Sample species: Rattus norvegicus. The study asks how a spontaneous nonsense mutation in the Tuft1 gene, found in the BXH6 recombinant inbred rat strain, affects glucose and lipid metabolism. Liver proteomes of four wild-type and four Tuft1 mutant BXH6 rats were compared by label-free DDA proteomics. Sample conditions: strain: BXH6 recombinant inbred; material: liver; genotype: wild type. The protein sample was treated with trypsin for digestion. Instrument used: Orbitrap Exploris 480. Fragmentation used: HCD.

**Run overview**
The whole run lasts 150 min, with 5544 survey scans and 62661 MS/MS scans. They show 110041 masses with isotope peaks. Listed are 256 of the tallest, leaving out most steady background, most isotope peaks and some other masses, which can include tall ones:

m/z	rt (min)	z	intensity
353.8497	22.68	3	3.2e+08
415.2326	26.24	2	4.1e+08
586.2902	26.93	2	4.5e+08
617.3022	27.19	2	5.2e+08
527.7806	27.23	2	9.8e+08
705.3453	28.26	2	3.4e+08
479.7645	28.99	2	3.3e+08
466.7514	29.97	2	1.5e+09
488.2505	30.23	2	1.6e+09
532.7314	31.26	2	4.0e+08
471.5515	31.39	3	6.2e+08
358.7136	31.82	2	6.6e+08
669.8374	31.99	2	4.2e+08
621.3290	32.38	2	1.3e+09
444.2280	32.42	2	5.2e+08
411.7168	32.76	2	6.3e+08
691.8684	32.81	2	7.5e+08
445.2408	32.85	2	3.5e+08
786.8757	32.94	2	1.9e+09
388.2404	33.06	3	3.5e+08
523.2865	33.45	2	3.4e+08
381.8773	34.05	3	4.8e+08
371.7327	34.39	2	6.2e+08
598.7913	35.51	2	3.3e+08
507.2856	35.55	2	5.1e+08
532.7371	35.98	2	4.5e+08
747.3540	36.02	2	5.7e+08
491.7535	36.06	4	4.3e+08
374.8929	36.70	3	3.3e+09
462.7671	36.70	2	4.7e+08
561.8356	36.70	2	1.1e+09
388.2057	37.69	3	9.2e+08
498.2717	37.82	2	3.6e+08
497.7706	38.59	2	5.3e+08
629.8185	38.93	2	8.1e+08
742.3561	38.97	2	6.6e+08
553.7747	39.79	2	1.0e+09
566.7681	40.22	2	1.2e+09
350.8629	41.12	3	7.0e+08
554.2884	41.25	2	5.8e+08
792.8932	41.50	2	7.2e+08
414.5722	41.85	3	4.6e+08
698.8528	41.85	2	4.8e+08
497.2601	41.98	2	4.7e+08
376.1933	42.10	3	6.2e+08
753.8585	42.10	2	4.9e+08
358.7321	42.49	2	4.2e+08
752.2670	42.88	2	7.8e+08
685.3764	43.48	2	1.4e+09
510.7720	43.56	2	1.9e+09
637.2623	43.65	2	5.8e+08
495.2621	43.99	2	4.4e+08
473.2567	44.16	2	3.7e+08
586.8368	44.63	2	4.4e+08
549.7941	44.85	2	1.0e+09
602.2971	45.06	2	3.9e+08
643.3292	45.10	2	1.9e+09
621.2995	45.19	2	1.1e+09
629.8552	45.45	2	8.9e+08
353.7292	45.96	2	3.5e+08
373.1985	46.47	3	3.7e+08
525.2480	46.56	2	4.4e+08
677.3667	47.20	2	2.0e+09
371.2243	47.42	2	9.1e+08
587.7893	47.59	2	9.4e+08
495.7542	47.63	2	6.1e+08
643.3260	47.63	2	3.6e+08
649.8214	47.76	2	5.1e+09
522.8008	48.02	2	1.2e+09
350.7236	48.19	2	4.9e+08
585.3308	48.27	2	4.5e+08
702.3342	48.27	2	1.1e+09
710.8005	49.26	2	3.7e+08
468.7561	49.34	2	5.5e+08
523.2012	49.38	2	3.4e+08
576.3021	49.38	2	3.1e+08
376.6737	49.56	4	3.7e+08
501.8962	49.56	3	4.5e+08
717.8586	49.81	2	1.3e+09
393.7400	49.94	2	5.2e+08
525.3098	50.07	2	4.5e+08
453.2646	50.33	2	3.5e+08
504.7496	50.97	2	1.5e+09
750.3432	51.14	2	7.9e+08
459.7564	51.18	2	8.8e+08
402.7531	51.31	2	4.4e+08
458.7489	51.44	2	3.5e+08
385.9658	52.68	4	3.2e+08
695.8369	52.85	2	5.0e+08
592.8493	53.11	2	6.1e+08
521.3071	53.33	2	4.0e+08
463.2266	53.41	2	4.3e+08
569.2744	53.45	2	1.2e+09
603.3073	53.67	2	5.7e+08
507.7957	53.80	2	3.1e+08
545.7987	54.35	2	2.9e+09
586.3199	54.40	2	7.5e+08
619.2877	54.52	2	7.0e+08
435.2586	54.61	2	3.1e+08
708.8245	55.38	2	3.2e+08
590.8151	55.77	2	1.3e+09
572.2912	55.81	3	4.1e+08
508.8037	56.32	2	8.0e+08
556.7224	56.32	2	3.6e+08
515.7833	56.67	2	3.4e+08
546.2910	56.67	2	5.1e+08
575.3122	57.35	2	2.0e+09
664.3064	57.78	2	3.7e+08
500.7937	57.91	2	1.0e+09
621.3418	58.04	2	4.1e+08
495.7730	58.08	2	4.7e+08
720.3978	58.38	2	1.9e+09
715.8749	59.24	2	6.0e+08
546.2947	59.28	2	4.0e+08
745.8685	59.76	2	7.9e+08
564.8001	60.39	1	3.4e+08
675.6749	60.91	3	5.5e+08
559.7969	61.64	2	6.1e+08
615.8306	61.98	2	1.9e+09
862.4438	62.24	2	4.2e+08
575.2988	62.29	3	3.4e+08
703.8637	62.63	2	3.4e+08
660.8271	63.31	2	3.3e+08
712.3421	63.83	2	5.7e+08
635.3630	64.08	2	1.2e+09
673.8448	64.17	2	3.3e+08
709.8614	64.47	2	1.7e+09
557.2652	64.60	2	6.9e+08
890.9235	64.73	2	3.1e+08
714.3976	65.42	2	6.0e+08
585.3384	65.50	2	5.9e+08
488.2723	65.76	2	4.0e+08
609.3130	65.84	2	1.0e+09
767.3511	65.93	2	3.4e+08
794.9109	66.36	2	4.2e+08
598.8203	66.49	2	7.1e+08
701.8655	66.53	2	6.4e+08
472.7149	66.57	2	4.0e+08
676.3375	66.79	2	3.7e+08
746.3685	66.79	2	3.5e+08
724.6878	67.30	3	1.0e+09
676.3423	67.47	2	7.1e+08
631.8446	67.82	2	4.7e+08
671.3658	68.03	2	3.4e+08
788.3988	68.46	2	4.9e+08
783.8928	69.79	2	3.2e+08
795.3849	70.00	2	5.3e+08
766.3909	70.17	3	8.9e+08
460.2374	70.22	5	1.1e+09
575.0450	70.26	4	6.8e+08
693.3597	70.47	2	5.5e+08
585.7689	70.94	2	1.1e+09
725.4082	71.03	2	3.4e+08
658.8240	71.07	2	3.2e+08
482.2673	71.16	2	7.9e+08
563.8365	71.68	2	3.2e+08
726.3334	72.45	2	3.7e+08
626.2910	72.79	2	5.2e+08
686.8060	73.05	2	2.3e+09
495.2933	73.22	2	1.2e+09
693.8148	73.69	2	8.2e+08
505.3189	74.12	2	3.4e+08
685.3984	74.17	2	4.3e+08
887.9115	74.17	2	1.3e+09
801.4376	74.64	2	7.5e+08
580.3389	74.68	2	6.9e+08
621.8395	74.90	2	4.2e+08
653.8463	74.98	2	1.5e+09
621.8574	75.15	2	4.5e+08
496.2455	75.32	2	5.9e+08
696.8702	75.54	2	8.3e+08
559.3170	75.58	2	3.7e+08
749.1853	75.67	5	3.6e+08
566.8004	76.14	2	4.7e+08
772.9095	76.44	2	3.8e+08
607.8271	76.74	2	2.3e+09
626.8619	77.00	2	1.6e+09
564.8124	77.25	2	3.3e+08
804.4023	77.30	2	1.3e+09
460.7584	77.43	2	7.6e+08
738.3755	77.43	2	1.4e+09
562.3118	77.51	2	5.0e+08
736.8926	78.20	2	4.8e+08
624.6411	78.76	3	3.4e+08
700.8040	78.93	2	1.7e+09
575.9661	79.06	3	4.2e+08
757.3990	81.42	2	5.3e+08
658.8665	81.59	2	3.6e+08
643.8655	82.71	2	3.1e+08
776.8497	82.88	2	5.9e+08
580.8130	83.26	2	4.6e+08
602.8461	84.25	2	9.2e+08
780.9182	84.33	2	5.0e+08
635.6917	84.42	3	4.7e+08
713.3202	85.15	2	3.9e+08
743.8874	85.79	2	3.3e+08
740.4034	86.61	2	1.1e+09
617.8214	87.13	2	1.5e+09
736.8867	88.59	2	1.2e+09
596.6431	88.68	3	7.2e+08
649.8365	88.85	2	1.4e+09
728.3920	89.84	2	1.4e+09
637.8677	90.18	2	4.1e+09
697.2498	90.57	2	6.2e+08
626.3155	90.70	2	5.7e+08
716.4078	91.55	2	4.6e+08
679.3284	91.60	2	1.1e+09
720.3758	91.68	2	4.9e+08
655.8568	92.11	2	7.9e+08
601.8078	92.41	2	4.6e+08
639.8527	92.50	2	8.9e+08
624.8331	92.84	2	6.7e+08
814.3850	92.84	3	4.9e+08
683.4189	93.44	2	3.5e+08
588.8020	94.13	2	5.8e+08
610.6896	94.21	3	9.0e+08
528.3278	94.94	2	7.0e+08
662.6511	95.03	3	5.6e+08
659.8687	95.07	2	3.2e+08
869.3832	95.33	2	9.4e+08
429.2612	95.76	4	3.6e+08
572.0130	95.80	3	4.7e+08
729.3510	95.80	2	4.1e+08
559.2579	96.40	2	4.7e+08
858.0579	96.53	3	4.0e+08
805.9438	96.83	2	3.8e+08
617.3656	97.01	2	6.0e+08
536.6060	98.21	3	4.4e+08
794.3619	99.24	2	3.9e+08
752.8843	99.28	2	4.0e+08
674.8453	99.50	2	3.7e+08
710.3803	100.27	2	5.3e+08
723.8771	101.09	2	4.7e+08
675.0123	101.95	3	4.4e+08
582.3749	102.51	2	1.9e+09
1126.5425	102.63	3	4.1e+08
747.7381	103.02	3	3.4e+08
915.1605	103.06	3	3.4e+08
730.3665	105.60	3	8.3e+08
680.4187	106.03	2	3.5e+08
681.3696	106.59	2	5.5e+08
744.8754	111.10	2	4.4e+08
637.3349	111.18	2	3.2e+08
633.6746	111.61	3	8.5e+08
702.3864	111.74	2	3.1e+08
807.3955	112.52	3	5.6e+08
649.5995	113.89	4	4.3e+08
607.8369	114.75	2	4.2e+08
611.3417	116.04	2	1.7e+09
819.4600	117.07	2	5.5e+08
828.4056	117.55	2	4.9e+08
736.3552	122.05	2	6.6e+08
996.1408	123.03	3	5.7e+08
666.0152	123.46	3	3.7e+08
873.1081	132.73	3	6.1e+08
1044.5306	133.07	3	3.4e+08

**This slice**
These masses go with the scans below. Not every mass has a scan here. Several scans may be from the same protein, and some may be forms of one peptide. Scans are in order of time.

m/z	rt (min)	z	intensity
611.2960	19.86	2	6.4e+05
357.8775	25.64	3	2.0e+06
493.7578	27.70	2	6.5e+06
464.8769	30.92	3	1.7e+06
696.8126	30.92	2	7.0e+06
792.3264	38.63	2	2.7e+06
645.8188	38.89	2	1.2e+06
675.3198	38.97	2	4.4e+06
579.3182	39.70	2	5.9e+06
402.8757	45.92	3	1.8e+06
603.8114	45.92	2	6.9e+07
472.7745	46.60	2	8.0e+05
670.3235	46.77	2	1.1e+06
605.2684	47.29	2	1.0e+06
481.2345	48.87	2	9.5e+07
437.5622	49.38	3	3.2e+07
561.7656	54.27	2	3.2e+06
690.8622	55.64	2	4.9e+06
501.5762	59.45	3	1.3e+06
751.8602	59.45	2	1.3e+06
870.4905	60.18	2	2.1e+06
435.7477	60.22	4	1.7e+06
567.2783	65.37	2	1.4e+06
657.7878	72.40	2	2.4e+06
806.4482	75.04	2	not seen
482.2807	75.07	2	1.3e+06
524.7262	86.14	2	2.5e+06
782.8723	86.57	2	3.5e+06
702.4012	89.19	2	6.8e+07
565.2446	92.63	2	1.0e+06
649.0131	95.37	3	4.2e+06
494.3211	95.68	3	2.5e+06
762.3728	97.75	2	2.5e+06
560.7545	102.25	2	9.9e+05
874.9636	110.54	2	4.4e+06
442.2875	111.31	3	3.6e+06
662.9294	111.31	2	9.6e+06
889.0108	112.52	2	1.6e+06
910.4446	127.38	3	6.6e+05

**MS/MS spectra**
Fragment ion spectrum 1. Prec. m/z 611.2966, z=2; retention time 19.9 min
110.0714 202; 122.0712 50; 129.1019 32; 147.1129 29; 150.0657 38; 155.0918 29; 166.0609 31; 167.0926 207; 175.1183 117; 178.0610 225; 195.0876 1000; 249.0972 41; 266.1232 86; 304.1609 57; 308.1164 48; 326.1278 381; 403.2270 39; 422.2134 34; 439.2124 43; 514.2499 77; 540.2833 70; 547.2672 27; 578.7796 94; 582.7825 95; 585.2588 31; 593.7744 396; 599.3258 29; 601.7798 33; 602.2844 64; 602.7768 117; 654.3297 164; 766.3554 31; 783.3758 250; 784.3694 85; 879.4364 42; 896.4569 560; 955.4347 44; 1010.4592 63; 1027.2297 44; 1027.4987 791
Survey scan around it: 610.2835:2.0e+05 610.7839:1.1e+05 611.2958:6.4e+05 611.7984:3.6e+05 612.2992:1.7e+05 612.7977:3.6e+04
Assigned peaks:
- 175.12: y1 +R
- 304.16: y2 +E
- 403.23: y3 +V
- 540.28: y4 +H
- 654.33: y5 +N
- 783.38: y6 +E
- 896.46: y7 +L
- 1027.50: y8 +M
- 514.25: y8 2+
- 582.78: y9 2+ +H
- 195.09: b2 +GH
- 326.13: b3 +M
- 439.21: b4 +L
- 879.44: y7-NH3
- 308.12: b3-H2O
- 167.09: a2
- 602.28: p-H2O 2+
- 602.78: p-NH3 2+
- 110.07: imm. H
Call: GHMLENHVER (99%)

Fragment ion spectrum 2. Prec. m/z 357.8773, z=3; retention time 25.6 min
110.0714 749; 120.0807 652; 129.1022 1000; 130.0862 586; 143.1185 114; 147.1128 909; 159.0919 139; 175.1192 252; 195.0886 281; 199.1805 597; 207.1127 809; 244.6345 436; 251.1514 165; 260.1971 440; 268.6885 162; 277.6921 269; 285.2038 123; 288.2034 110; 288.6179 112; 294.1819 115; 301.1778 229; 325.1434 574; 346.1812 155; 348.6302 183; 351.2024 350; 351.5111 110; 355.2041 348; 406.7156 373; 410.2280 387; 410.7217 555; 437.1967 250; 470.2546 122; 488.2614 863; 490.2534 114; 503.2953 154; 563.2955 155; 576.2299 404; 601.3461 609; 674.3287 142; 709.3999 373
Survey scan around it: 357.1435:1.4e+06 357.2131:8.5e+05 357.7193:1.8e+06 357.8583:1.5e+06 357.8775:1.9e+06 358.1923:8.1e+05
Assigned peaks:
- 147.11: y1 +K
- 260.20: y2 +L
- 490.25: y4 +DD
- 285.20: b2 +RK
- 406.72: b7 2+
- 129.10: y1-H2O
- 130.09: y1-NH3
Call: RKPSLDDLK (98%)

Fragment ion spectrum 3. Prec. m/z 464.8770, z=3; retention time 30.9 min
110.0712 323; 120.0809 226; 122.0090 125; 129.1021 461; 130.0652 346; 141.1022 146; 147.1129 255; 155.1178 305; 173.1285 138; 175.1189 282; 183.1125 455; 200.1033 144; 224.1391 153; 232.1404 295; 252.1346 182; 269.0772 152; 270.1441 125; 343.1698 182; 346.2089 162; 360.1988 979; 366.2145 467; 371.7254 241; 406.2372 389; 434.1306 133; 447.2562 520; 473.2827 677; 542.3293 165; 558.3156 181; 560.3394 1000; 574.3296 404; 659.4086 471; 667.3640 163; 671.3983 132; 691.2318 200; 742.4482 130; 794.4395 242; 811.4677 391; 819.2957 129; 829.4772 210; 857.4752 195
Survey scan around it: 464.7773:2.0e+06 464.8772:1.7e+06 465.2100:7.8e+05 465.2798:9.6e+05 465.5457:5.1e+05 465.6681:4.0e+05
Assigned peaks:
- 175.12: y1 +R
- 232.14: y2 +G
- 360.20: y3 +Q
- 473.28: y4 +L
- 574.33: y5 +T
- 434.13: b3 +C(mmts)FH
- 691.23: b5 +EQ
- 819.30: b6 +Q
- 343.17: y3-NH3
- 122.01: a1
- 269.08: a2
- 110.07: imm. H
- 120.08: imm. F
Call: C(mmts)FHEQQTLQGR (99%)

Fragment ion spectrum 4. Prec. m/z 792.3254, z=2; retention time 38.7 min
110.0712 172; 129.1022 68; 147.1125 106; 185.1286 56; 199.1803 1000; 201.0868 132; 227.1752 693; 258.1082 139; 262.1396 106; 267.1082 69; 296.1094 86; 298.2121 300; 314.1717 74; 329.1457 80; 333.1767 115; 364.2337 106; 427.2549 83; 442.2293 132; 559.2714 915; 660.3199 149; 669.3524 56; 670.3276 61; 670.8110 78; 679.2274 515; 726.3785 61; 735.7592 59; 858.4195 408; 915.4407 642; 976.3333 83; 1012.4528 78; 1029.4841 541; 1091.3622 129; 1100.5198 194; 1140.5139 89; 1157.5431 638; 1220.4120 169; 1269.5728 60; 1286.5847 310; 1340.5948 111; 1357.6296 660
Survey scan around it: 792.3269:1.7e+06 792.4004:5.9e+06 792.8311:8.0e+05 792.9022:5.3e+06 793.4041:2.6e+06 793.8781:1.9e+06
Assigned peaks:
- 147.11: y1 +K
- 296.11: y2 +C(mmts)
- 976.33: y8
- 1091.36: y9 +D
- 1220.41: y10 +E
- 227.18: b2 +II
- 364.23: b3 +H
- 129.10: y1-H2O
- 199.18: a2
- 110.07: imm. H
Call: IIHEDGYSEDEC(mmts)K (99%)
Likely also present: IIAEGANGPTTPEADK, 2+, precursor 792.40. Ions: y2 262.14, b3 298.21, y3 333.18, b4 427.25, y5 559.27, y6 660.32, b7 669.35, b8 726.38, y8 858.42, y9 915.44, y10 1029.48, y11 1100.52, y12 1157.54, y13 1286.58, y14 1357.63

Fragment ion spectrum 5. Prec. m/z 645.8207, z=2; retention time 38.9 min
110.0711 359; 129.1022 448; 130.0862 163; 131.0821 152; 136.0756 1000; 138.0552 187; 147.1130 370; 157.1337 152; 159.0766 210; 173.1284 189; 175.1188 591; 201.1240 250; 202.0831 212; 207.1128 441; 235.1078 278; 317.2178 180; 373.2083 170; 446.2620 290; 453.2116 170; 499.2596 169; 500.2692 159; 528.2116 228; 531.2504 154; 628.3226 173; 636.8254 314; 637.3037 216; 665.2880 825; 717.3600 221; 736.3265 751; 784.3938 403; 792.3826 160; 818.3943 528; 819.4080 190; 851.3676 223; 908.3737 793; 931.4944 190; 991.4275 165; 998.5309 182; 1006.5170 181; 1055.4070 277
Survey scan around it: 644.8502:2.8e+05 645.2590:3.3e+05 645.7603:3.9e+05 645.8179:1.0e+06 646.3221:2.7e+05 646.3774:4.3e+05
Assigned peaks:
- 175.12: y1 +R
- 717.36: y6
- 818.39: y7 +T
- 931.49: y8 +L
- 159.08: b2 +SA
- 131.08: a2
- 637.30: p-NH3 2+
Call: SASNLTELQGDR (90%)

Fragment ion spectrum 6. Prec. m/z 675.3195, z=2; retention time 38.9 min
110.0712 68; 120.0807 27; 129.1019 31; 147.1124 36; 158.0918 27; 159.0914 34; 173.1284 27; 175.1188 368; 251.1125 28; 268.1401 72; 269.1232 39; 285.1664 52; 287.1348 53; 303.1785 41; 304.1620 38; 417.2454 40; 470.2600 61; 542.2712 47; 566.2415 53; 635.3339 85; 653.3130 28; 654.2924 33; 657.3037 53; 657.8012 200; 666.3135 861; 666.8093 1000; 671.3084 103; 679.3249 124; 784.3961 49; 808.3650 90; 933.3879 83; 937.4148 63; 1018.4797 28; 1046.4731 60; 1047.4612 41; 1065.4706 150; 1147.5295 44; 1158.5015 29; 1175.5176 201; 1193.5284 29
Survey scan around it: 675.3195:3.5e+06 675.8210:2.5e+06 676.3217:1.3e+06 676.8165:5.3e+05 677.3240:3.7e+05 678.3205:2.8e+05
Assigned peaks:
- 175.12: y1 +R
- 304.16: y2 +E
- 417.25: y3 +L
- 566.24: y4 +C(mmts)
- 679.32: y5 +L
- 808.37: y6 +E
- 937.41: y7 +E
- 1065.47: y8 +Q
- 285.17: b2 +QR
- 542.27: b4 +QE
- 671.31: b5 +E
- 784.40: b6 +L
- 933.39: b7 +C(mmts)
- 1046.47: b8 +L
- 1175.52: b9 +E
- 158.09: y1-NH3
- 287.13: y2-NH3
- 1047.46: y8-H2O
- 268.14: b2-NH3
- 1158.50: b9-NH3
- 1018.48: a8
- 1147.53: a9
- 666.31: p-H2O 2+
- 666.81: p-NH3 2+
Call: QRQEELC(mmts)LER (99%)

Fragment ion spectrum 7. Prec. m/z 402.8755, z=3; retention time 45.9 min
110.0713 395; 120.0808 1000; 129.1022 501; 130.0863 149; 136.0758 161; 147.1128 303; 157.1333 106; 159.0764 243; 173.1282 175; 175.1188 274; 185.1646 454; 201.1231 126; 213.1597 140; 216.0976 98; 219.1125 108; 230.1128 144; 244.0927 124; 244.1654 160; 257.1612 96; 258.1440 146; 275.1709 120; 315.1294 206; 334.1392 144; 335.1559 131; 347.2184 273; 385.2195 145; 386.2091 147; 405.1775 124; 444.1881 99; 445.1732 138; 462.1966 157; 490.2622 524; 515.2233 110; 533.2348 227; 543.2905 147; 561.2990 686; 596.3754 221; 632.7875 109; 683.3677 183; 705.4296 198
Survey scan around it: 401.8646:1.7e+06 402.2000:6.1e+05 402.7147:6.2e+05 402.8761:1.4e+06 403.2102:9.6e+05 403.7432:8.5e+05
Assigned peaks:
- 147.11: y1 +K
- 275.17: y2 +Q
- 490.26: y4 +SQ
- 561.30: y5 +A
- 244.09: b2 +QD
- 315.13: b3 +A
- 462.20: b4 +F
- 533.23: b5 +A
- 129.10: y1-H2O
- 130.09: y1-NH3
- 257.16: y2-H2O
- 258.14: y2-NH3
- 385.22: y3-H2O
- 543.29: y5-H2O
- 444.19: b4-H2O
- 445.17: b4-NH3
- 515.22: b5-H2O
- 216.10: a2
- 159.08: internal AS
- 219.11: internal AF
- 334.14: internal DAF
- 405.18: internal DAFA
- 120.08: imm. F
Call: QDAFALASQQK (99%)

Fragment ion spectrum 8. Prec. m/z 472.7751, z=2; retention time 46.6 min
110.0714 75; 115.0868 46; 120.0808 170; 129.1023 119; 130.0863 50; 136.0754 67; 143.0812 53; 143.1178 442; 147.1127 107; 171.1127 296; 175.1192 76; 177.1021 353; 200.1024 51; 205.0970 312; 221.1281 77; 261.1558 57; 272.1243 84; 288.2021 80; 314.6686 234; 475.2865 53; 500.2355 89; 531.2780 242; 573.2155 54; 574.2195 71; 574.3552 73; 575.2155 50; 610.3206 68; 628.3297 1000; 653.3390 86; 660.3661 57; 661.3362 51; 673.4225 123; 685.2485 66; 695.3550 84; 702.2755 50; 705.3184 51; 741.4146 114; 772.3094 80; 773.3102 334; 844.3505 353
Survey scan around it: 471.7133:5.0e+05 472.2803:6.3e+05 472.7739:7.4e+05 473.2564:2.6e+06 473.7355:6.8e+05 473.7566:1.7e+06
Assigned peaks:
- 147.11: y1 +K
- 261.16: y2 +N
- 475.29: y4 +TI
- 574.36: y5 +V
- 673.42: y6 +V
- 272.12: b3 +DGV
- 129.10: y1-H2O
- 130.09: y1-NH3
Call: DGVVVTINK (90%)

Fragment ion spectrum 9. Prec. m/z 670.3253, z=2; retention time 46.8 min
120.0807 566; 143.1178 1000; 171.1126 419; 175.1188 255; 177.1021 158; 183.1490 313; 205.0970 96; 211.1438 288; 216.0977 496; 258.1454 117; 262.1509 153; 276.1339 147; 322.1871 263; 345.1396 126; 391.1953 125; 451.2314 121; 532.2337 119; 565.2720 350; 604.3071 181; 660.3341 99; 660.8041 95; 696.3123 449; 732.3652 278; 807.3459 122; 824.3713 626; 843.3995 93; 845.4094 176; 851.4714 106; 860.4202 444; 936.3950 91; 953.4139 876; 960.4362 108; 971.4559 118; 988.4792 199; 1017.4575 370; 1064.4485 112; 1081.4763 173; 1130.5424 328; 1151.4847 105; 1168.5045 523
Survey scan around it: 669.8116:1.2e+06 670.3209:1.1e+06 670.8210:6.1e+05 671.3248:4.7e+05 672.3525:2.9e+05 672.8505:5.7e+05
Assigned peaks:
- 175.12: y1 +R
- 262.15: y2 +S
- 391.20: y3 +E
- 604.31: y5 +NV
- 732.37: y6 +Q
- 860.42: y7 +Q
- 988.48: y8 +Q
- 205.10: b2 +GF
- 843.40: y7-NH3
- 971.46: y8-NH3
- 177.10: a2
- 120.08: imm. F
Call: GFFQQQNVESR (99%)
Likely also present: GISQEQMNEFR, 2+, precursor 669.81. Ions: b2 171.11, b3 258.15, y2 322.19, y3 451.23, y4 565.27, y5 696.31, y6 824.37, y7 953.41, y8 1081.48, y9 1168.50

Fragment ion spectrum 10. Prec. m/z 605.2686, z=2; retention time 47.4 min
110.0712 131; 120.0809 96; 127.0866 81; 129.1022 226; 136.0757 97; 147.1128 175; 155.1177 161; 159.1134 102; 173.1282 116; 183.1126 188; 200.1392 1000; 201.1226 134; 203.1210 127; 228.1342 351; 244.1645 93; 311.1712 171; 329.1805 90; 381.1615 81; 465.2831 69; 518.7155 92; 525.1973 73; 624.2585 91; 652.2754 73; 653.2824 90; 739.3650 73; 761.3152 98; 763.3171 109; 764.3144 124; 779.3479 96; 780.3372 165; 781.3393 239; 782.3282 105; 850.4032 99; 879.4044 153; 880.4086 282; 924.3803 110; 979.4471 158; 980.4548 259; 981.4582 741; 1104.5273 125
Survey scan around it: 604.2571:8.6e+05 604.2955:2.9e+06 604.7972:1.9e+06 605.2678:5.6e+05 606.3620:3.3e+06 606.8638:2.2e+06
Assigned peaks:
- 525.20: y4
- 624.26: y5 +V
- 761.32: y6 +H
- 381.16: y6 2+
- 924.38: y7 +Y
- 110.07: imm. H
- 136.08: imm. Y
Call: VWYHVC(mmts)SNR (90%)

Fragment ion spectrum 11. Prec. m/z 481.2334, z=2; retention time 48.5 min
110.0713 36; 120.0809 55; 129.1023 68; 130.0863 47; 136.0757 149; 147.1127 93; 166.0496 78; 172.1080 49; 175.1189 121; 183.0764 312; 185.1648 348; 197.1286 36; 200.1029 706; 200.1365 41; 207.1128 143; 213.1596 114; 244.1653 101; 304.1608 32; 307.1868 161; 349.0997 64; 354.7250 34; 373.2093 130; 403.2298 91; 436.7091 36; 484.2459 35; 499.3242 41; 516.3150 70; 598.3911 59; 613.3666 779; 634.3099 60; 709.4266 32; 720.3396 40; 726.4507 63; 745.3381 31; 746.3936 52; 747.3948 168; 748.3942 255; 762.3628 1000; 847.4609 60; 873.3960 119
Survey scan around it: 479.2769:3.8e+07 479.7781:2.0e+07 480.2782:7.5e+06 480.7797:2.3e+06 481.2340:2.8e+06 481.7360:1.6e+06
Assigned peaks:
- 175.12: y1 +R
- 304.16: y2 +E
- 403.23: y3 +V
- 516.32: y4 +I
- 613.37: y5 +P
- 307.19: y5 2+
- 762.36: y6 +C(mmts)
- 200.10: b2 +AQ
- 349.10: b3 +C(mmts)
- 745.34: y6-NH3
- 873.40: y7-NH3
- 436.71: y7-H2O 2+
- 183.08: b2-NH3
- 172.11: a2
- 185.16: internal IV-CO
- 213.16: internal IV
Call: AQC(mmts)PIVER (99%)

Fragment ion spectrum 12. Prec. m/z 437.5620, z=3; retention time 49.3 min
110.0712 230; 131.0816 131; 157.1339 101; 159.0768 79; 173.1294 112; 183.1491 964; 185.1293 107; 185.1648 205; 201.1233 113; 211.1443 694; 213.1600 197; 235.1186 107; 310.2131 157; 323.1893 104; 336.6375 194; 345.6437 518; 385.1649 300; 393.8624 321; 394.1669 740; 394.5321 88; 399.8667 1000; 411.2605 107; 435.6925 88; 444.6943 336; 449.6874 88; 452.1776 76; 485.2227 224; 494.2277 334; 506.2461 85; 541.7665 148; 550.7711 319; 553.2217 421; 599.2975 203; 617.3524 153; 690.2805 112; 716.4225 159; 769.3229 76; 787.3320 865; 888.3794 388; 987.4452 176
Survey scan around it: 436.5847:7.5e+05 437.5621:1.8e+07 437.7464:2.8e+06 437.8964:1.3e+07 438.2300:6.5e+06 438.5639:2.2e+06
Assigned peaks:
- 452.18: y3 +QC(mmts)R
- 553.22: y4 +T
- 690.28: y5 +H
- 345.64: y5 2+
- 787.33: y6 +P
- 394.17: y6 2+
- 888.38: y7 +T
- 444.69: y7 2+
- 987.45: y8 +V
- 494.23: y8 2+
- 550.77: y9 2+ +L
- 599.30: y10 2+ +P
- 399.87: y10 3+
- 211.14: b2 +LP
- 336.64: y5-H2O 2+
- 769.32: y6-H2O
- 385.16: y6-H2O 2+
- 435.69: y7-H2O 2+
- 485.22: y8-H2O 2+
- 541.77: y9-H2O 2+
- 183.15: a2
- 173.13: internal VT-CO
- 185.16: internal LV-CO
- 201.12: internal VT
- 213.16: internal LV
- 235.12: internal PH
- 310.21: internal PLV
- 411.26: internal PLVT
- 110.07: imm. H
Call: LPLVTPHTQC(mmts)R (99%)

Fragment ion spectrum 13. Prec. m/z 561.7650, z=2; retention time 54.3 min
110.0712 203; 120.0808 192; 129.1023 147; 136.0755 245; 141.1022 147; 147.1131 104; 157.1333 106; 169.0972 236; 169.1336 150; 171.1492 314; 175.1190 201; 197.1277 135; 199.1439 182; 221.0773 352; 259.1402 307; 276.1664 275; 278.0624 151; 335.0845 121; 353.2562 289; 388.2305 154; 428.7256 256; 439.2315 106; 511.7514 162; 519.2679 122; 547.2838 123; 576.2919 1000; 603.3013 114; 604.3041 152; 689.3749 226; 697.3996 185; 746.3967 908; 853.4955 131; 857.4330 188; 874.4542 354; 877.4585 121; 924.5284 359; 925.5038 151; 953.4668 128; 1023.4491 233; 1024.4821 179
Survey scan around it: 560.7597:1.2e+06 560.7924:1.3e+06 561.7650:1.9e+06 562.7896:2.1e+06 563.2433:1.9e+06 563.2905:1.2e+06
Assigned peaks:
- 175.12: y1 +R
- 388.23: y3 +VN
- 519.27: y4 +M
- 576.29: y5 +G
- 689.37: y6 +I
- 746.40: y7 +G
- 874.45: y8 +Q
- 1023.45: y9 +C(mmts)
- 857.43: y8-NH3
- 221.08: a2
- 278.06: internal C(mmts)Q
- 335.08: internal C(mmts)QG
Call: VC(mmts)QGIGMVNR (99%)

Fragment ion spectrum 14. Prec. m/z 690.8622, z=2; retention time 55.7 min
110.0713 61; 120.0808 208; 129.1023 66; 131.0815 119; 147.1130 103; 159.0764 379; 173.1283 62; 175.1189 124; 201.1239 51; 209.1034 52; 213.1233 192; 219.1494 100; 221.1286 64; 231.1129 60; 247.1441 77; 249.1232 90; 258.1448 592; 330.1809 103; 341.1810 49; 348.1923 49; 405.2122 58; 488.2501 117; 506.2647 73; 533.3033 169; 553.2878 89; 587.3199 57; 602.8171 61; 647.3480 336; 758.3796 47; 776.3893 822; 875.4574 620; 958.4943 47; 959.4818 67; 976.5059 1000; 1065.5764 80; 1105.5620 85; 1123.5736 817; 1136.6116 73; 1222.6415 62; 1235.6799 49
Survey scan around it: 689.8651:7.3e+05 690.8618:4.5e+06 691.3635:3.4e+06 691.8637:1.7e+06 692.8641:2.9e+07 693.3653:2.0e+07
Assigned peaks:
- 175.12: y1 +R
- 533.30: y5
- 647.35: y6 +N
- 776.39: y7 +E
- 875.46: y8 +V
- 976.51: y9 +T
- 1123.57: y10 +F
- 1222.64: y11 +V
- 159.08: b2 +SA
- 258.14: b3 +V
- 405.21: b4 +F
- 506.26: b5 +T
- 758.38: y7-H2O
- 958.49: y9-H2O
- 959.48: y9-NH3
- 1105.56: y10-H2O
- 553.29: y10-H2O 2+
- 602.82: y11-H2O 2+
- 488.25: b5-H2O
- 587.32: b6-H2O
- 131.08: a2
- 173.13: internal TV-CO
- 201.12: internal TV
- 219.15: internal VF-CO
- 221.13: internal FT-CO
- 231.11: internal FT-H2O
- 247.14: internal VF
- 249.12: internal FT
- 330.18: internal VFT-H2O
- 348.19: internal VFT
- 120.08: imm. F
Call: SAVFTVENGSTIR (99%)

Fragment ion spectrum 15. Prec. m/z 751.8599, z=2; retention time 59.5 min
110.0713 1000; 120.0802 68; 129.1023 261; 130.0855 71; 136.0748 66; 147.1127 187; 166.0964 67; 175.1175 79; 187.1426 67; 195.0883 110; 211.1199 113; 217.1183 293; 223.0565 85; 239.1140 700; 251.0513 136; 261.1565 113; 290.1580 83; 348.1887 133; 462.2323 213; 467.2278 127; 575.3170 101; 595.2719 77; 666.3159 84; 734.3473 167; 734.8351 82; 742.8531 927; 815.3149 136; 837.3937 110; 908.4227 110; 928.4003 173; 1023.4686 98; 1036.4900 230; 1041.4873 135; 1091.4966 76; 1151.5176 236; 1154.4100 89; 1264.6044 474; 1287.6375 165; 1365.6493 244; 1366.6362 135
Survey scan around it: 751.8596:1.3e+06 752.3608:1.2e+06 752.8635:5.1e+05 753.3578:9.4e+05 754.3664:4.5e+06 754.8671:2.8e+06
Assigned peaks:
- 147.11: y1 +K
- 261.16: y2 +N
- 348.19: y3 +S
- 462.23: y4 +N
- 575.32: y5 +L
- 837.39: y7 +C(mmts)L
- 908.42: y8 +A
- 1036.49: y10 +GA
- 1151.52: y11 +D
- 1264.60: y12 +L
- 1365.65: y13 +T
- 239.11: b2 +HT
- 467.23: b4 +LD
- 666.32: b7 +GAA
- 815.31: b8 +C(mmts)
- 928.40: b9 +L
- 1041.49: b10 +L
- 129.10: y1-H2O
- 130.09: y1-NH3
- 1023.47: b10-H2O
- 211.12: a2
- 742.85: p-H2O 2+
- 110.07: imm. H
Call: HTLDGAAC(mmts)LLNSNK (99%)

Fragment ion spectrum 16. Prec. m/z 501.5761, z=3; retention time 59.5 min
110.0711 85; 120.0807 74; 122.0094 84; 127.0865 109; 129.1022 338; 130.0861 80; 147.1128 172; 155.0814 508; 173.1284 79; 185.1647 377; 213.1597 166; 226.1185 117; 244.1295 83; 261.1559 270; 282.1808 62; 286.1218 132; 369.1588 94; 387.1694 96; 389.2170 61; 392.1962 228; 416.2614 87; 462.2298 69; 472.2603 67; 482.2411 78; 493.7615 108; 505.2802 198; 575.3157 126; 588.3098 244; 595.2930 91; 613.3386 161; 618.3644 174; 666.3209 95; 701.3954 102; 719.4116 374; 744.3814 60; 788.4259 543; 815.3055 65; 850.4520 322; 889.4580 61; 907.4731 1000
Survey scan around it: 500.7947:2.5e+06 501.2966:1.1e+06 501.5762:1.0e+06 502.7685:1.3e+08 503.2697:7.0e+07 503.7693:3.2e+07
The same neutral mass as scan 15, in a different charge state and at about the same time. The peaks in common include scan 15's b7, y1, y2, y4 and y5.
Assigned peaks:
- 147.11: y1 +K
- 261.16: y2 +N
- 462.23: y4 +NS
- 575.32: y5 +L
- 666.32: b7
- 129.10: y1-H2O
- 130.09: y1-NH3
- 244.13: y2-NH3
- 110.07: imm. H
Call: HTLDGAAC(mmts)LLNSNK (99%)

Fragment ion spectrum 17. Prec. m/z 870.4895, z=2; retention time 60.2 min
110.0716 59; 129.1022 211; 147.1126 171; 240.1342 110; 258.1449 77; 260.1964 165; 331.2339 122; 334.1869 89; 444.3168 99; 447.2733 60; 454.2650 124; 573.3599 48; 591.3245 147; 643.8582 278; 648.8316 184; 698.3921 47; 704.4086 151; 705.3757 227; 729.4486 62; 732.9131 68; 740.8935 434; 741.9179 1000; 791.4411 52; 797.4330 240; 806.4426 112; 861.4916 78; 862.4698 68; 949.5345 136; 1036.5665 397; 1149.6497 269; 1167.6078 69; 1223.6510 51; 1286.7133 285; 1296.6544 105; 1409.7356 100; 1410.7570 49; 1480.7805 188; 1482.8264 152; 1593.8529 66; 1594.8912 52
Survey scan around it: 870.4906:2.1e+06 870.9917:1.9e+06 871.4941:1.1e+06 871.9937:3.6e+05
Assigned peaks:
- 147.11: y1 +K
- 260.20: y2 +I
- 331.23: y3 +A
- 444.32: y4 +L
- 573.36: y5 +E
- 729.45: y7 +GV
- 949.53: y9 +GY
- 1036.57: y10 +S
- 1149.65: y11 +L
- 1286.71: y12 +H
- 643.86: y12 2+
- 1482.83: y14 +PV
- 741.92: y14 2+
- 806.44: y15 2+ +E
- 258.14: b2 +KE
- 454.27: b4 +PV
- 591.32: b5 +H
- 704.41: b6 +L
- 791.44: b7 +S
- 1167.61: b11
- 1296.65: b12 +E
- 648.83: b12 2+
- 1409.74: b13 +L
- 705.38: b13 2+
- 1480.78: b14 +A
- 740.89: b14 2+
- 1593.85: b15 +I
- 797.43: b15 2+
- 129.10: y1-H2O
- 732.91: y14-H2O 2+
- 240.13: b2-H2O
- 334.19: internal PVH
- 447.27: internal PVHL
- 110.07: imm. H
Call: KEPVHLSGYGVELAIK (99%)

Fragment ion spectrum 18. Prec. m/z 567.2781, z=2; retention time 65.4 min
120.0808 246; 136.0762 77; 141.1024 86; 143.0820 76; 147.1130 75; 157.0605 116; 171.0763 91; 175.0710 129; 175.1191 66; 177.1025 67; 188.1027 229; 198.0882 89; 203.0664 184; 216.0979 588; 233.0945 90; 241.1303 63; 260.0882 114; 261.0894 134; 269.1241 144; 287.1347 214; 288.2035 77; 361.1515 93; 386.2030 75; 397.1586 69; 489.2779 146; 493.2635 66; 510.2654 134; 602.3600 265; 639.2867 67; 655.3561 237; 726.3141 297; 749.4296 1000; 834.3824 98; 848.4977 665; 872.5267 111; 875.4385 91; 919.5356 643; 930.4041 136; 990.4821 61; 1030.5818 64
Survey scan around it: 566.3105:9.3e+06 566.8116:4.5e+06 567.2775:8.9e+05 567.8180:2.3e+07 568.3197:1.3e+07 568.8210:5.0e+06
Assigned peaks:
- 175.12: y1 +R
- 288.20: y2 +L
- 655.36: y5 +GFY
- 875.44: y7 +GY
- 120.08: imm. F
- 136.08: imm. Y
Call: GSNGYGFYLR (75%) or another sequence or form (25%)
Likely also present: SDGFSIETC(mmts)K, 2+, precursor 566.74. Ions: y1 147.11, b2 203.07, b3 260.09, y3 397.16, y5 639.29, y6 726.31, y8 930.40

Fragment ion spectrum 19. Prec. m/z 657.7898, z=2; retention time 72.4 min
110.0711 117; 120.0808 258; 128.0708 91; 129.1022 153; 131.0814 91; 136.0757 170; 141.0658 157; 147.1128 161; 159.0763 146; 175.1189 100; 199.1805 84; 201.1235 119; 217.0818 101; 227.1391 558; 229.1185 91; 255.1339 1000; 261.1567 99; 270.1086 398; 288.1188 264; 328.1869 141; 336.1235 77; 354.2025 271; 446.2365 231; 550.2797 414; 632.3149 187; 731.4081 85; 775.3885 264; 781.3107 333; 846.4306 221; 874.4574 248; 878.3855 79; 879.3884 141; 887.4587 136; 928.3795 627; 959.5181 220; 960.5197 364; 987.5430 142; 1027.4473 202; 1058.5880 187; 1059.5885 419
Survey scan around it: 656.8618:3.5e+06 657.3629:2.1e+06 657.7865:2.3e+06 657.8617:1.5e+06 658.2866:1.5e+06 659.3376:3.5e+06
Assigned peaks:
- 147.11: y1 +K
- 261.16: y2 +N
- 446.24: y4 +GQ
- 632.31: y5 +W
- 781.31: y6 +C(mmts)
- 928.38: y7 +F
- 1027.45: y8 +V
- 159.08: b2 +AS
- 288.12: b3 +E
- 129.10: y1-H2O
- 141.07: b2-H2O
- 270.11: b3-H2O
- 131.08: a2
- 120.08: imm. F
Call: ASEVFC(mmts)WGQNK (99%)

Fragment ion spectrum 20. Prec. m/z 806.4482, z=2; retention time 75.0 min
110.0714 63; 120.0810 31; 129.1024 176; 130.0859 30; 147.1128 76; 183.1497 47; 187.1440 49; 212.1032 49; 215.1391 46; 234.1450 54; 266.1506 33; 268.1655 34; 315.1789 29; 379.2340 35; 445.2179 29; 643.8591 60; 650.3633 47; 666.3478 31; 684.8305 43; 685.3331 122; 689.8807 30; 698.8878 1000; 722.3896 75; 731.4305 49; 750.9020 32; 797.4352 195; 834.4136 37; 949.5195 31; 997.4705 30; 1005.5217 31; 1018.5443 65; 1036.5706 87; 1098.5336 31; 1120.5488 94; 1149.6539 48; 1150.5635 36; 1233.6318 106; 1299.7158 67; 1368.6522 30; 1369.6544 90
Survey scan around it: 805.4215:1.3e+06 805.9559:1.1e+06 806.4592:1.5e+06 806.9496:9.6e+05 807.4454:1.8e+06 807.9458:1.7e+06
Relative to scan 17, the neutral mass is about 128.08 Da lighter. Shared peaks include that scan's y1, y10, y11 and y12 2+.
Assigned peaks:
- 147.11: y1 +K
- 1036.57: y10
- 1149.65: y11 +L
- 643.86: y12 2+ +H
- 129.10: y1-H2O
- 130.09: y1-NH3
- 445.22: b4-H2O
- 1150.56: b11-H2O
- 797.44: p-H2O 2+
- 110.07: imm. H
Call: EPVHLSGYGVELAIK (90%)

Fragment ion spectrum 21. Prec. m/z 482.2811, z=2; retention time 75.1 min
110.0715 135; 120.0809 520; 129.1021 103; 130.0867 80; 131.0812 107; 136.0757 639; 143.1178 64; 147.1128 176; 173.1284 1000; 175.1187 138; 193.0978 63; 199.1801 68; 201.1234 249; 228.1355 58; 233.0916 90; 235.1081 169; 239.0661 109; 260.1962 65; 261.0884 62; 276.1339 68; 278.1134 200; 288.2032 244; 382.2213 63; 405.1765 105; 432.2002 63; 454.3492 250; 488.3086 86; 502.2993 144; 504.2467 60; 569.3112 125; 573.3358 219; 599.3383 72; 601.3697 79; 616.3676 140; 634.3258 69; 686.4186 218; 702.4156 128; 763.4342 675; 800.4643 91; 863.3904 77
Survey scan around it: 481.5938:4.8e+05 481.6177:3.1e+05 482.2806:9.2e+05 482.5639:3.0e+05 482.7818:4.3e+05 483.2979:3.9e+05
Assigned peaks:
- 147.11: y1 +K
- 260.20: y2 +L
- 488.31: y4 +EV
- 616.37: y5 +Q
- 763.43: y6 +F
- 382.22: y6 2+
- 201.12: b2 +SL
- 129.10: y1-H2O
- 130.09: y1-NH3
- 599.34: y5-NH3
- 173.13: a2
- 276.13: internal FQ
- 405.18: internal FQE
- 504.25: internal FQEV
- 120.08: imm. F
Call: SLFQEVLK (99%)

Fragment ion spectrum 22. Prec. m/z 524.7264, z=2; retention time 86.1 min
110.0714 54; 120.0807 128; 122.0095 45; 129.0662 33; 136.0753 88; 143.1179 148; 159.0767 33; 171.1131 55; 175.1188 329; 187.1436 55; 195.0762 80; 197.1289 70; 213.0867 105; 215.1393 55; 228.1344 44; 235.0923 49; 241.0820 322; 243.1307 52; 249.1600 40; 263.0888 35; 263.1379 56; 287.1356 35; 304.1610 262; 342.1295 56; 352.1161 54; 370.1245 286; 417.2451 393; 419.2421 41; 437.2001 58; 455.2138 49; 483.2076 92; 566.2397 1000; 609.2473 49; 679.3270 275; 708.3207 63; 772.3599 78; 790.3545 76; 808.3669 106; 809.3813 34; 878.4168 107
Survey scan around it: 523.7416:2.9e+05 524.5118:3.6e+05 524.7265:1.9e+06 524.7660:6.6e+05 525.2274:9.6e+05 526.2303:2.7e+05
Against scan 6, this peptide measures about 301.19 Da lighter. Shared peaks include that scan's y1, y2, y3, y4, y5 and y6. Shifted by that mass: that scan's b4 to 241.08 (b2 here), b5 to 370.12 (b3 here), b6 to 483.21 (b4 here).
Assigned peaks:
- 175.12: y1 +R
- 304.16: y2 +E
- 417.25: y3 +L
- 566.24: y4 +C(mmts)
- 679.33: y5 +L
- 808.37: y6 +E
- 241.08: b2 +(pyro)-QE
- 370.12: b3 +E
- 483.21: b4 +L
- 287.14: y2-NH3
- 790.35: y6-H2O
- 352.12: b3-H2O
- 213.09: a2
- 342.13: a3
- 455.21: a4
- 235.09: internal LC(mmts)-CO
- 263.09: internal LC(mmts)
Call: (pyro)-QEELC(mmts)LER (99%)

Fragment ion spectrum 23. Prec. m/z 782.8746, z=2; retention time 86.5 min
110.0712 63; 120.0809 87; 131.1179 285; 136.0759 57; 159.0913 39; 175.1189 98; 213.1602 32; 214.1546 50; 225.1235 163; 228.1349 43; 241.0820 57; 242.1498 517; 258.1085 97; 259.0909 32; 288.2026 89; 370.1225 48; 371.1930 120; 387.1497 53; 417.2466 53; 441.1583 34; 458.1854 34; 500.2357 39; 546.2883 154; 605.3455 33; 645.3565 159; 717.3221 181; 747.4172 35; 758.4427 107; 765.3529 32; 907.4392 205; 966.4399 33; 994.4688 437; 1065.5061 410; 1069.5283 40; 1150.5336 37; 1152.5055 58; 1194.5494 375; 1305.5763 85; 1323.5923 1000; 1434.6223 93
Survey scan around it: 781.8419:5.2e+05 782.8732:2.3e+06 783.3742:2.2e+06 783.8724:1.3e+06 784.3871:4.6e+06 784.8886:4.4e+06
Assigned peaks:
- 175.12: y1 +R
- 288.20: y2 +L
- 417.25: y3 +E
- 546.29: y4 +E
- 645.36: y5 +V
- 758.44: y6 +L
- 907.44: y7 +C(mmts)
- 994.47: y8 +S
- 1065.51: y9 +A
- 1194.55: y10 +E
- 1323.59: y11 +E
- 242.15: b2 +IQ
- 371.19: b3 +E
- 500.24: b4 +E
- 1305.58: y11-H2O
- 1434.62: y12-NH3
- 717.32: y12-H2O 2+
- 225.12: b2-NH3
- 214.15: a2
- 213.16: internal LV
- 241.08: internal EE-H2O
- 258.11: internal QE
- 259.09: internal EE
- 387.15: internal QEE
- 458.19: internal QEEA
Call: IQEEASC(mmts)LVEELR (99%)

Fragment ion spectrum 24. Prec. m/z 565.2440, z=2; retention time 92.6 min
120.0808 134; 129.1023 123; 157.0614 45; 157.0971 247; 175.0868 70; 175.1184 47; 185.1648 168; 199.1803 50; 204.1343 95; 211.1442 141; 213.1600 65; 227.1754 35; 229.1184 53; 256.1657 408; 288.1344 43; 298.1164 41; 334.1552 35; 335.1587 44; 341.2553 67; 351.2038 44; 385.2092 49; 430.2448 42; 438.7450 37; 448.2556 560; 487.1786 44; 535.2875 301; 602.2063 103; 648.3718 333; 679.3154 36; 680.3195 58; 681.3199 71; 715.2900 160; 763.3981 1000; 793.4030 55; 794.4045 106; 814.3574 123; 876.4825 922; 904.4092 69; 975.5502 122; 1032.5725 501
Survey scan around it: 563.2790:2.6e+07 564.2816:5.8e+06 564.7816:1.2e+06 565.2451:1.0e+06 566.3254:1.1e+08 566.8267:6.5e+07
Assigned peaks:
- 175.12: y1 +R
- 487.18: y3 +C(mmts)Y
- 602.21: y4 +D
- 715.29: y5 +L
- 814.36: y6 +V
- 298.12: b2-H2O
- 288.13: a2
Call: EWVLDC(mmts)YR (90%)

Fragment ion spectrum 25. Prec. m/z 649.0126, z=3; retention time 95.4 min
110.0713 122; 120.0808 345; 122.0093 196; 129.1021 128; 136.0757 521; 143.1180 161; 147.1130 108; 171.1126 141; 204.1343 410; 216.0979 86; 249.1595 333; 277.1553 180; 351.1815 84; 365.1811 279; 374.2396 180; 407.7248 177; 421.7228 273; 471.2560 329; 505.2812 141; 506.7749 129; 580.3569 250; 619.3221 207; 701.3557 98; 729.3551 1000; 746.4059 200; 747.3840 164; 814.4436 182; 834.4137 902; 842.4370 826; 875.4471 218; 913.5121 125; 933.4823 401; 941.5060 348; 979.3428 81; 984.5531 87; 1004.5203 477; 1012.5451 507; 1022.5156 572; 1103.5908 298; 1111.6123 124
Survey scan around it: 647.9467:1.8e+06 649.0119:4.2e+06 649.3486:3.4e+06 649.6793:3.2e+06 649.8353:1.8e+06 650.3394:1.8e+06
Assigned peaks:
- 147.11: y1 +K
- 204.13: y2 +G
- 374.24: y4 +GI
- 505.28: y5 +M
- 619.32: y6 +N
- 747.38: y7 +Q
- 834.41: y8 +S
- 933.48: y9 +V
- 1004.52: y10 +A
- 1103.59: y11 +V
- 580.36: b5
- 729.36: b6 +C(mmts)
- 365.18: b6 2+
- 842.44: b7 +I
- 421.72: b7 2+
- 941.51: b8 +V
- 471.26: b8 2+
- 1012.55: b9 +A
- 506.77: b9 2+
- 1111.61: b10 +V
- 129.10: y1-H2O
- 120.08: b2-NH3 2+
- 701.36: a6
- 814.44: a7
- 913.51: a8
- 984.55: a9
- 143.12: internal VA-CO
- 171.11: internal VA
- 216.10: internal SQ
Call: VRPLNC(mmts)IVAVSQNMGIGK (99%)

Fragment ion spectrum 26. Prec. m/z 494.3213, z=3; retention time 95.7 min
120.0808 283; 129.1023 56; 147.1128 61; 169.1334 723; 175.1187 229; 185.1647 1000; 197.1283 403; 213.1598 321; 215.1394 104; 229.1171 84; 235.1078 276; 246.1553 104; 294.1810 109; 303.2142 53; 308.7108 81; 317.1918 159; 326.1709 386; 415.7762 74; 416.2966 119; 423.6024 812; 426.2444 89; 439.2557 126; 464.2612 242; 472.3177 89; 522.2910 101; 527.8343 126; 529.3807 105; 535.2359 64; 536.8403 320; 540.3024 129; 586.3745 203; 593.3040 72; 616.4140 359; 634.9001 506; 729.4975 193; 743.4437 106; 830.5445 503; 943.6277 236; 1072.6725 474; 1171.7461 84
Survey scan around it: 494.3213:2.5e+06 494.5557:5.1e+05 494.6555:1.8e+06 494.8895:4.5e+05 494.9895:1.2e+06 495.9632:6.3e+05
Assigned peaks:
- 175.12: y1 +R
- 303.21: y2 +K
- 416.30: y3 +L
- 529.38: y4 +L
- 616.41: y5 +S
- 308.71: y5 2+
- 729.50: y6 +I
- 830.54: y7 +T
- 415.78: y7 2+
- 943.63: y8 +I
- 472.32: y8 2+
- 1072.67: y9 +E
- 536.84: y9 2+
- 1171.75: y10 +V
- 586.37: y10 2+
- 634.90: y11 2+ +P
- 423.60: y11 3+
- 213.16: b2 +IV
- 527.83: y9-H2O 2+
- 185.16: a2
- 169.13: internal VP-CO
- 197.13: internal VP
- 215.14: internal IT
- 229.12: internal VE
- 326.17: internal PVE
- 439.26: internal PVEI
- 540.30: internal PVEIT
Call: IVPVEITISLLKR (99%)

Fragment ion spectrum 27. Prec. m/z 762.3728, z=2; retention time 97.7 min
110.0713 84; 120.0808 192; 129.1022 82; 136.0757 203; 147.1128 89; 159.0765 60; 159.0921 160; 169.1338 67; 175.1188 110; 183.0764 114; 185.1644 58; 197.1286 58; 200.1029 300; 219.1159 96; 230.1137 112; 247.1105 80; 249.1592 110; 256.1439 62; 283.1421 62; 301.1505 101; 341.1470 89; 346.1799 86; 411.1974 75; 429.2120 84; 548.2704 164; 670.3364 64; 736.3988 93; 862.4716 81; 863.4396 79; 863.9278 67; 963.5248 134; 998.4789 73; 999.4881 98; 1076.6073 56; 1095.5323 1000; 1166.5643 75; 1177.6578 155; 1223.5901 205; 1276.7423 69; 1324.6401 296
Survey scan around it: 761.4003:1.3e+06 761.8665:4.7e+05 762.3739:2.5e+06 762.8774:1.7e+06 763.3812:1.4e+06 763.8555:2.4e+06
Assigned peaks:
- 175.12: y1 +R
- 736.40: y6
- 998.48: y8 +C(mmts)L
- 1095.53: y9 +P
- 548.27: y9 2+
- 1166.56: y10 +A
- 1223.59: y11 +G
- 1324.64: y12 +T
- 200.10: b2 +AQ
- 301.15: b3 +T
- 429.21: b5 +GA
- 183.08: b2-NH3
- 283.14: b3-H2O
- 341.15: b4-NH3
- 411.20: b5-H2O
- 159.08: internal TG
- 230.11: internal QT
- 120.08: imm. F
Call: AQTGAPC(mmts)LSFDIVR (99%)

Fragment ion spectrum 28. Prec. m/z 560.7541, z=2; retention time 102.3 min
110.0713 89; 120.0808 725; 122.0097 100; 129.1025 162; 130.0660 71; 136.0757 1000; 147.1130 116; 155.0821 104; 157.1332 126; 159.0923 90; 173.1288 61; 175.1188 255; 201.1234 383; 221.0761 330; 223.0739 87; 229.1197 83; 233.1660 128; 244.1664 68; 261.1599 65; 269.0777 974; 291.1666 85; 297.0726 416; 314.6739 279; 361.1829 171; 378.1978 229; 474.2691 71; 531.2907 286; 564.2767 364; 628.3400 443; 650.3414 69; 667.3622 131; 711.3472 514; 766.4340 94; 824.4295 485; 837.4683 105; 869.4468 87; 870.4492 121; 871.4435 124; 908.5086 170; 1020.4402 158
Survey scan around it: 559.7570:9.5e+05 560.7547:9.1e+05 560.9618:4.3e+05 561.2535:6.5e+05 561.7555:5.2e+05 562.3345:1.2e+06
Assigned peaks:
- 147.11: y1 +K
- 291.17: y3 +GS
- 378.20: y4 +S
- 564.28: y5 +W
- 711.35: y6 +F
- 824.43: y7 +L
- 297.07: b2 +C(mmts)F
- 129.10: y1-H2O
- 122.01: a1
- 269.08: a2
- 233.17: internal FL-CO
- 261.16: internal FL
- 120.08: imm. F
- 159.09: imm. W
Call: C(mmts)FLFWSGSK (99%)
Likely also present: C(mmts)PSIAAAIAAVNALHGR, 3+, precursor 560.96. Ions: y1 175.12, y6 667.36, y7 766.43, y8 837.47, y9 908.51

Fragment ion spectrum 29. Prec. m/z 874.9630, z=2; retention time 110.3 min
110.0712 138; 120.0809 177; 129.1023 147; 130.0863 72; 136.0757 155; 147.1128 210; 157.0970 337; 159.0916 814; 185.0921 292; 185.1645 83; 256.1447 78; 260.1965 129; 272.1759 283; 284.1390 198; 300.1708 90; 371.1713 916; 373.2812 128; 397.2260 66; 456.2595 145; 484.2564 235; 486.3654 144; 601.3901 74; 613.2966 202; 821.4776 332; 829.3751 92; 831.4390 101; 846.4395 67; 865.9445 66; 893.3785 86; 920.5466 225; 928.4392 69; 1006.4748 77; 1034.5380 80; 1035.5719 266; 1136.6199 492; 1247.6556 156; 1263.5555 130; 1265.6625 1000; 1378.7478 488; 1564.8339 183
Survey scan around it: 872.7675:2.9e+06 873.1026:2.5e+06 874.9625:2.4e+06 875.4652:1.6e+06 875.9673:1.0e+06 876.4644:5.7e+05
Assigned peaks:
- 147.11: y1 +K
- 260.20: y2 +I
- 373.28: y3 +L
- 486.37: y4 +I
- 601.39: y5 +D
- 821.48: y7 +GY
- 920.55: y8 +V
- 1035.57: y9 +D
- 1136.62: y10 +T
- 1265.66: y11 +E
- 1378.75: y12 +I
- 1564.83: y13 +W
- 831.44: y14 2+ +P
- 185.09: b2 +SP
- 371.17: b3 +W
- 484.26: b4 +I
- 613.30: b5 +E
- 829.38: b7 +TD
- 928.44: b8 +V
- 1263.56: b11 +GYD
- 129.10: y1-H2O
- 130.09: y1-NH3
- 1247.66: y11-H2O
- 157.10: a2
- 456.26: a4
- 256.14: internal PW-CO
- 272.18: internal WI-CO
- 284.14: internal PW
- 300.17: internal WI
- 397.23: internal PWI
- 136.08: imm. Y
- 159.09: imm. W
Call: SPWIETDVGYDILIK (99%)

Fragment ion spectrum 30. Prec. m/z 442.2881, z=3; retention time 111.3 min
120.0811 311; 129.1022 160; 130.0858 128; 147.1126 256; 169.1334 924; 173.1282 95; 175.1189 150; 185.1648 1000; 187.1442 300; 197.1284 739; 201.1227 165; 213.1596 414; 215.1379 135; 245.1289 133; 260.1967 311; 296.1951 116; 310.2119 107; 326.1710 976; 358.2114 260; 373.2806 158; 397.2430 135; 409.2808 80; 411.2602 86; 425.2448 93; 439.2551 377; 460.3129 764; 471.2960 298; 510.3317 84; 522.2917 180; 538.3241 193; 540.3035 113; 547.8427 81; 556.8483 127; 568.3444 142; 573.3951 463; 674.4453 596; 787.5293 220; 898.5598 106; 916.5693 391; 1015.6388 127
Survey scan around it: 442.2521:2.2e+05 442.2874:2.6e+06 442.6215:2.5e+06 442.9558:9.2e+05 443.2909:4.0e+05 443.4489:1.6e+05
Relative to scan 26, this peptide measures about 156.10 Da lighter. Shared peaks include that scan's b2. Moved by the same mass: that scan's y2 to 147.11 (y1 here), y3 to 260.20 (y2 here), y4 to 373.28 (y3 here), y5 to 460.31 (y4 here), y6 to 573.40 (y5 here).
Assigned peaks:
- 147.11: y1 +K
- 260.20: y2 +L
- 373.28: y3 +L
- 187.14: y3 2+
- 460.31: y4 +S
- 573.40: y5 +I
- 674.45: y6 +T
- 787.53: y7 +I
- 916.57: y8 +E
- 1015.64: y9 +V
- 556.85: y10 2+ +P
- 213.16: b2 +IV
- 310.21: b3 +P
- 409.28: b4 +V
- 538.32: b5 +E
- 129.10: y1-H2O
- 130.09: y1-NH3
- 898.56: y8-H2O
- 547.84: y10-H2O 2+
- 185.16: a2
- 510.33: a5
- 169.13: internal VP-CO
- 173.13: internal IS-CO
- 197.13: internal VP
- 201.12: internal IS
- 215.14: internal IT
- 296.20: internal VPV
- 326.17: internal PVE
- 439.26: internal PVEI
- 540.30: internal PVEIT
Call: IVPVEITISLLK (99%)

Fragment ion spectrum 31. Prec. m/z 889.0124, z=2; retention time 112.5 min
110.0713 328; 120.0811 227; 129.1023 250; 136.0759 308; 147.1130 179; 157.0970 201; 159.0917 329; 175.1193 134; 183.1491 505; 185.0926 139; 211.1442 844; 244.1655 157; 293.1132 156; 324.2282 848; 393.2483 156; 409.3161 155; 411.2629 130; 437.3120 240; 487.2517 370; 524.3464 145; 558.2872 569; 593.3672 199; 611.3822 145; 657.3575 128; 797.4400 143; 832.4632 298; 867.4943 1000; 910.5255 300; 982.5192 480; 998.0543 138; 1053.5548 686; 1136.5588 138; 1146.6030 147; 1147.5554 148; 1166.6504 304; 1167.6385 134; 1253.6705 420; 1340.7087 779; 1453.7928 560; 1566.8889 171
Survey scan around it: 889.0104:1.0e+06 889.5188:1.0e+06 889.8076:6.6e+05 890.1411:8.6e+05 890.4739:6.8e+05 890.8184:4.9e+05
Assigned peaks:
- 147.11: y1 +K
- 487.25: y5
- 558.29: y6 +A
- 657.36: y7 +V
- 867.49: y9 +PL
- 982.52: y10 +D
- 1053.55: y11 +A
- 1166.65: y12 +L
- 1253.67: y13 +S
- 1340.71: y14 +S
- 1453.79: y15 +L
- 1566.89: y16 +I
- 832.46: y17 2+ +P
- 211.14: b2 +IP
- 324.23: b3 +I
- 437.31: b4 +L
- 524.35: b5 +S
- 611.38: b6 +S
- 910.53: b9 +LAD
- 129.10: y1-H2O
- 593.37: b6-H2O
- 183.15: a2
- 409.32: a4
- 411.26: internal PILS
Call: IPILSSLADPLVAGPDAK (99%)

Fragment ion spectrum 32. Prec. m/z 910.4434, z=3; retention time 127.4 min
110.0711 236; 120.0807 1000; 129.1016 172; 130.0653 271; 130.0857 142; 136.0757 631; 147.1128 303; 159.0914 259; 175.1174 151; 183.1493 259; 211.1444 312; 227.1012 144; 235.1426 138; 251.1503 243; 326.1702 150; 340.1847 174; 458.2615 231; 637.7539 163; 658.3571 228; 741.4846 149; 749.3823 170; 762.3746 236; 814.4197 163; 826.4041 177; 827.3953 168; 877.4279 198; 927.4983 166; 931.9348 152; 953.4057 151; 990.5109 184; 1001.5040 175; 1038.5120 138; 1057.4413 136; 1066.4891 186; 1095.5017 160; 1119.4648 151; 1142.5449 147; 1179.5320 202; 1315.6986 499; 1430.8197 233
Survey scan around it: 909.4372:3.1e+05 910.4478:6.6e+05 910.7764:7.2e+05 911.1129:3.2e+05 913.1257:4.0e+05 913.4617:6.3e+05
Assigned peaks:
- 147.11: y1 +K
- 749.38: y7
- 877.43: y8 +Q
- 990.51: y9 +I
- 1315.70: y12 +PEV
- 658.36: y12 2+
- 129.10: y1-H2O
- 130.09: y1-NH3
- 1057.44: b9-H2O
- 235.14: a2
- 326.17: internal PEV
- 340.18: internal PLE
- 136.08: imm. Y
Call: VYM(ox)DYNATTPLEPEVIQAVTEAMK (60%) or another sequence or form (40%)

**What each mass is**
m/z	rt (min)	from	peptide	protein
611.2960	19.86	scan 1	GHMLENHVER	Itih1
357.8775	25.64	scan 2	RKPSLDDLK	Herc4
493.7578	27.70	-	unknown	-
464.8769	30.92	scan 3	C(mmts)FHEQQTLQGR	Scly
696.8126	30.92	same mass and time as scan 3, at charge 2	C(mmts)FHEQQTLQGR	Scly
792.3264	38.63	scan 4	IIHEDGYSEDEC(mmts)K	Gnai3
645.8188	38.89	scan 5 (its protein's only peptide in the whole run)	SASNLTELQGDR	Spata13 (rests on one peptide)
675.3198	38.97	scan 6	QRQEELC(mmts)LER	Rbp4
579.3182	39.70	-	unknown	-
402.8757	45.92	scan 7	QDAFALASQQK	Acaa1a (or a close relative)
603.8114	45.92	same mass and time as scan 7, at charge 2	QDAFALASQQK	Acaa1a (or a close relative)
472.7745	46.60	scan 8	DGVVVTINK	Itih1
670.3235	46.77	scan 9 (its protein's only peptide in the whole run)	GFFQQQNVESR	Slc25a40 (rests on one peptide)
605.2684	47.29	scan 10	VWYHVC(mmts)SNR	Ddx1
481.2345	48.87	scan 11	AQC(mmts)PIVER	Rps5
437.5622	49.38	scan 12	LPLVTPHTQC(mmts)R	Psmc1
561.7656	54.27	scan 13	VC(mmts)QGIGMVNR	Ppil1
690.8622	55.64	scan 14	SAVFTVENGSTIR	Aadat
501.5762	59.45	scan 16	HTLDGAAC(mmts)LLNSNK	Mob4
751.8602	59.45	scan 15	HTLDGAAC(mmts)LLNSNK	Mob4
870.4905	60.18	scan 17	KEPVHLSGYGVELAIK	Uggt1
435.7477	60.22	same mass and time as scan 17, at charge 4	KEPVHLSGYGVELAIK	Uggt1
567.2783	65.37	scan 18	GSNGYGFYLR (uncertain)	Pdzk1, if the peptide is right
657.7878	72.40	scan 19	ASEVFC(mmts)WGQNK	Herc4
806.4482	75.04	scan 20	EPVHLSGYGVELAIK	Uggt1
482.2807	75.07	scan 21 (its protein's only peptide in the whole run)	SLFQEVLK	Tmem177 (rests on one peptide)
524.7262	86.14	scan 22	(pyro)-QEELC(mmts)LER	Rbp4
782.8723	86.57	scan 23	IQEEASC(mmts)LVEELR	Cyp2c55
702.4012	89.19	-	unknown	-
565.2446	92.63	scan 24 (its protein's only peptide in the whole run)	EWVLDC(mmts)YR	Xrcc1 (rests on one peptide)
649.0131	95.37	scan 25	VRPLNC(mmts)IVAVSQNMGIGK	Dhfr
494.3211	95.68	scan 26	IVPVEITISLLKR	Cmpk1
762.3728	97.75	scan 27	AQTGAPC(mmts)LSFDIVR	Grwd1
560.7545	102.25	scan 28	C(mmts)FLFWSGSK	Scarb1
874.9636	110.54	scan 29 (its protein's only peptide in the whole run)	SPWIETDVGYDILIK	Sult2a2 (rests on one peptide)
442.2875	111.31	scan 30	IVPVEITISLLK	Cmpk1
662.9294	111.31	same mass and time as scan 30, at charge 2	IVPVEITISLLK	Cmpk1
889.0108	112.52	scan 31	IPILSSLADPLVAGPDAK	Pdzk1
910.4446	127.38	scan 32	VYM(ox)DYNATTPLEPEVIQAVTEAMK (uncertain)	Scly, if the peptide is right

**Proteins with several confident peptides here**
- Scans 1 and 8: 2 peptides of Inter-alpha-trypsin inhibitor heavy chain H1 (Itih1, B2RYM3). These scans cover residues 549-558 and 766-774 of its 904 residues.
- Scans 2 and 19: 2 peptides of Probable E3 ubiquitin-protein ligase HERC4 (Herc4, Q5PQN1). These scans cover residues 155-165 and 827-835 of its 1057 residues.
- Scans 6 and 22: 2 peptides of Retinol-binding protein 4 (Rbp4, P04916). These scans cover residues 172-181 of its 201 residues.
- Scans 17 and 20: 2 peptides of UDP-glucose:glycoprotein glucosyltransferase 1 (Uggt1, Q9JLA3). These scans cover residues 236-251 of its 1551 residues.
- Scans 26 and 30: 2 peptides of UMP-CMP kinase (Cmpk1, Q4KM73). These scans cover residues 62-74 of its 196 residues.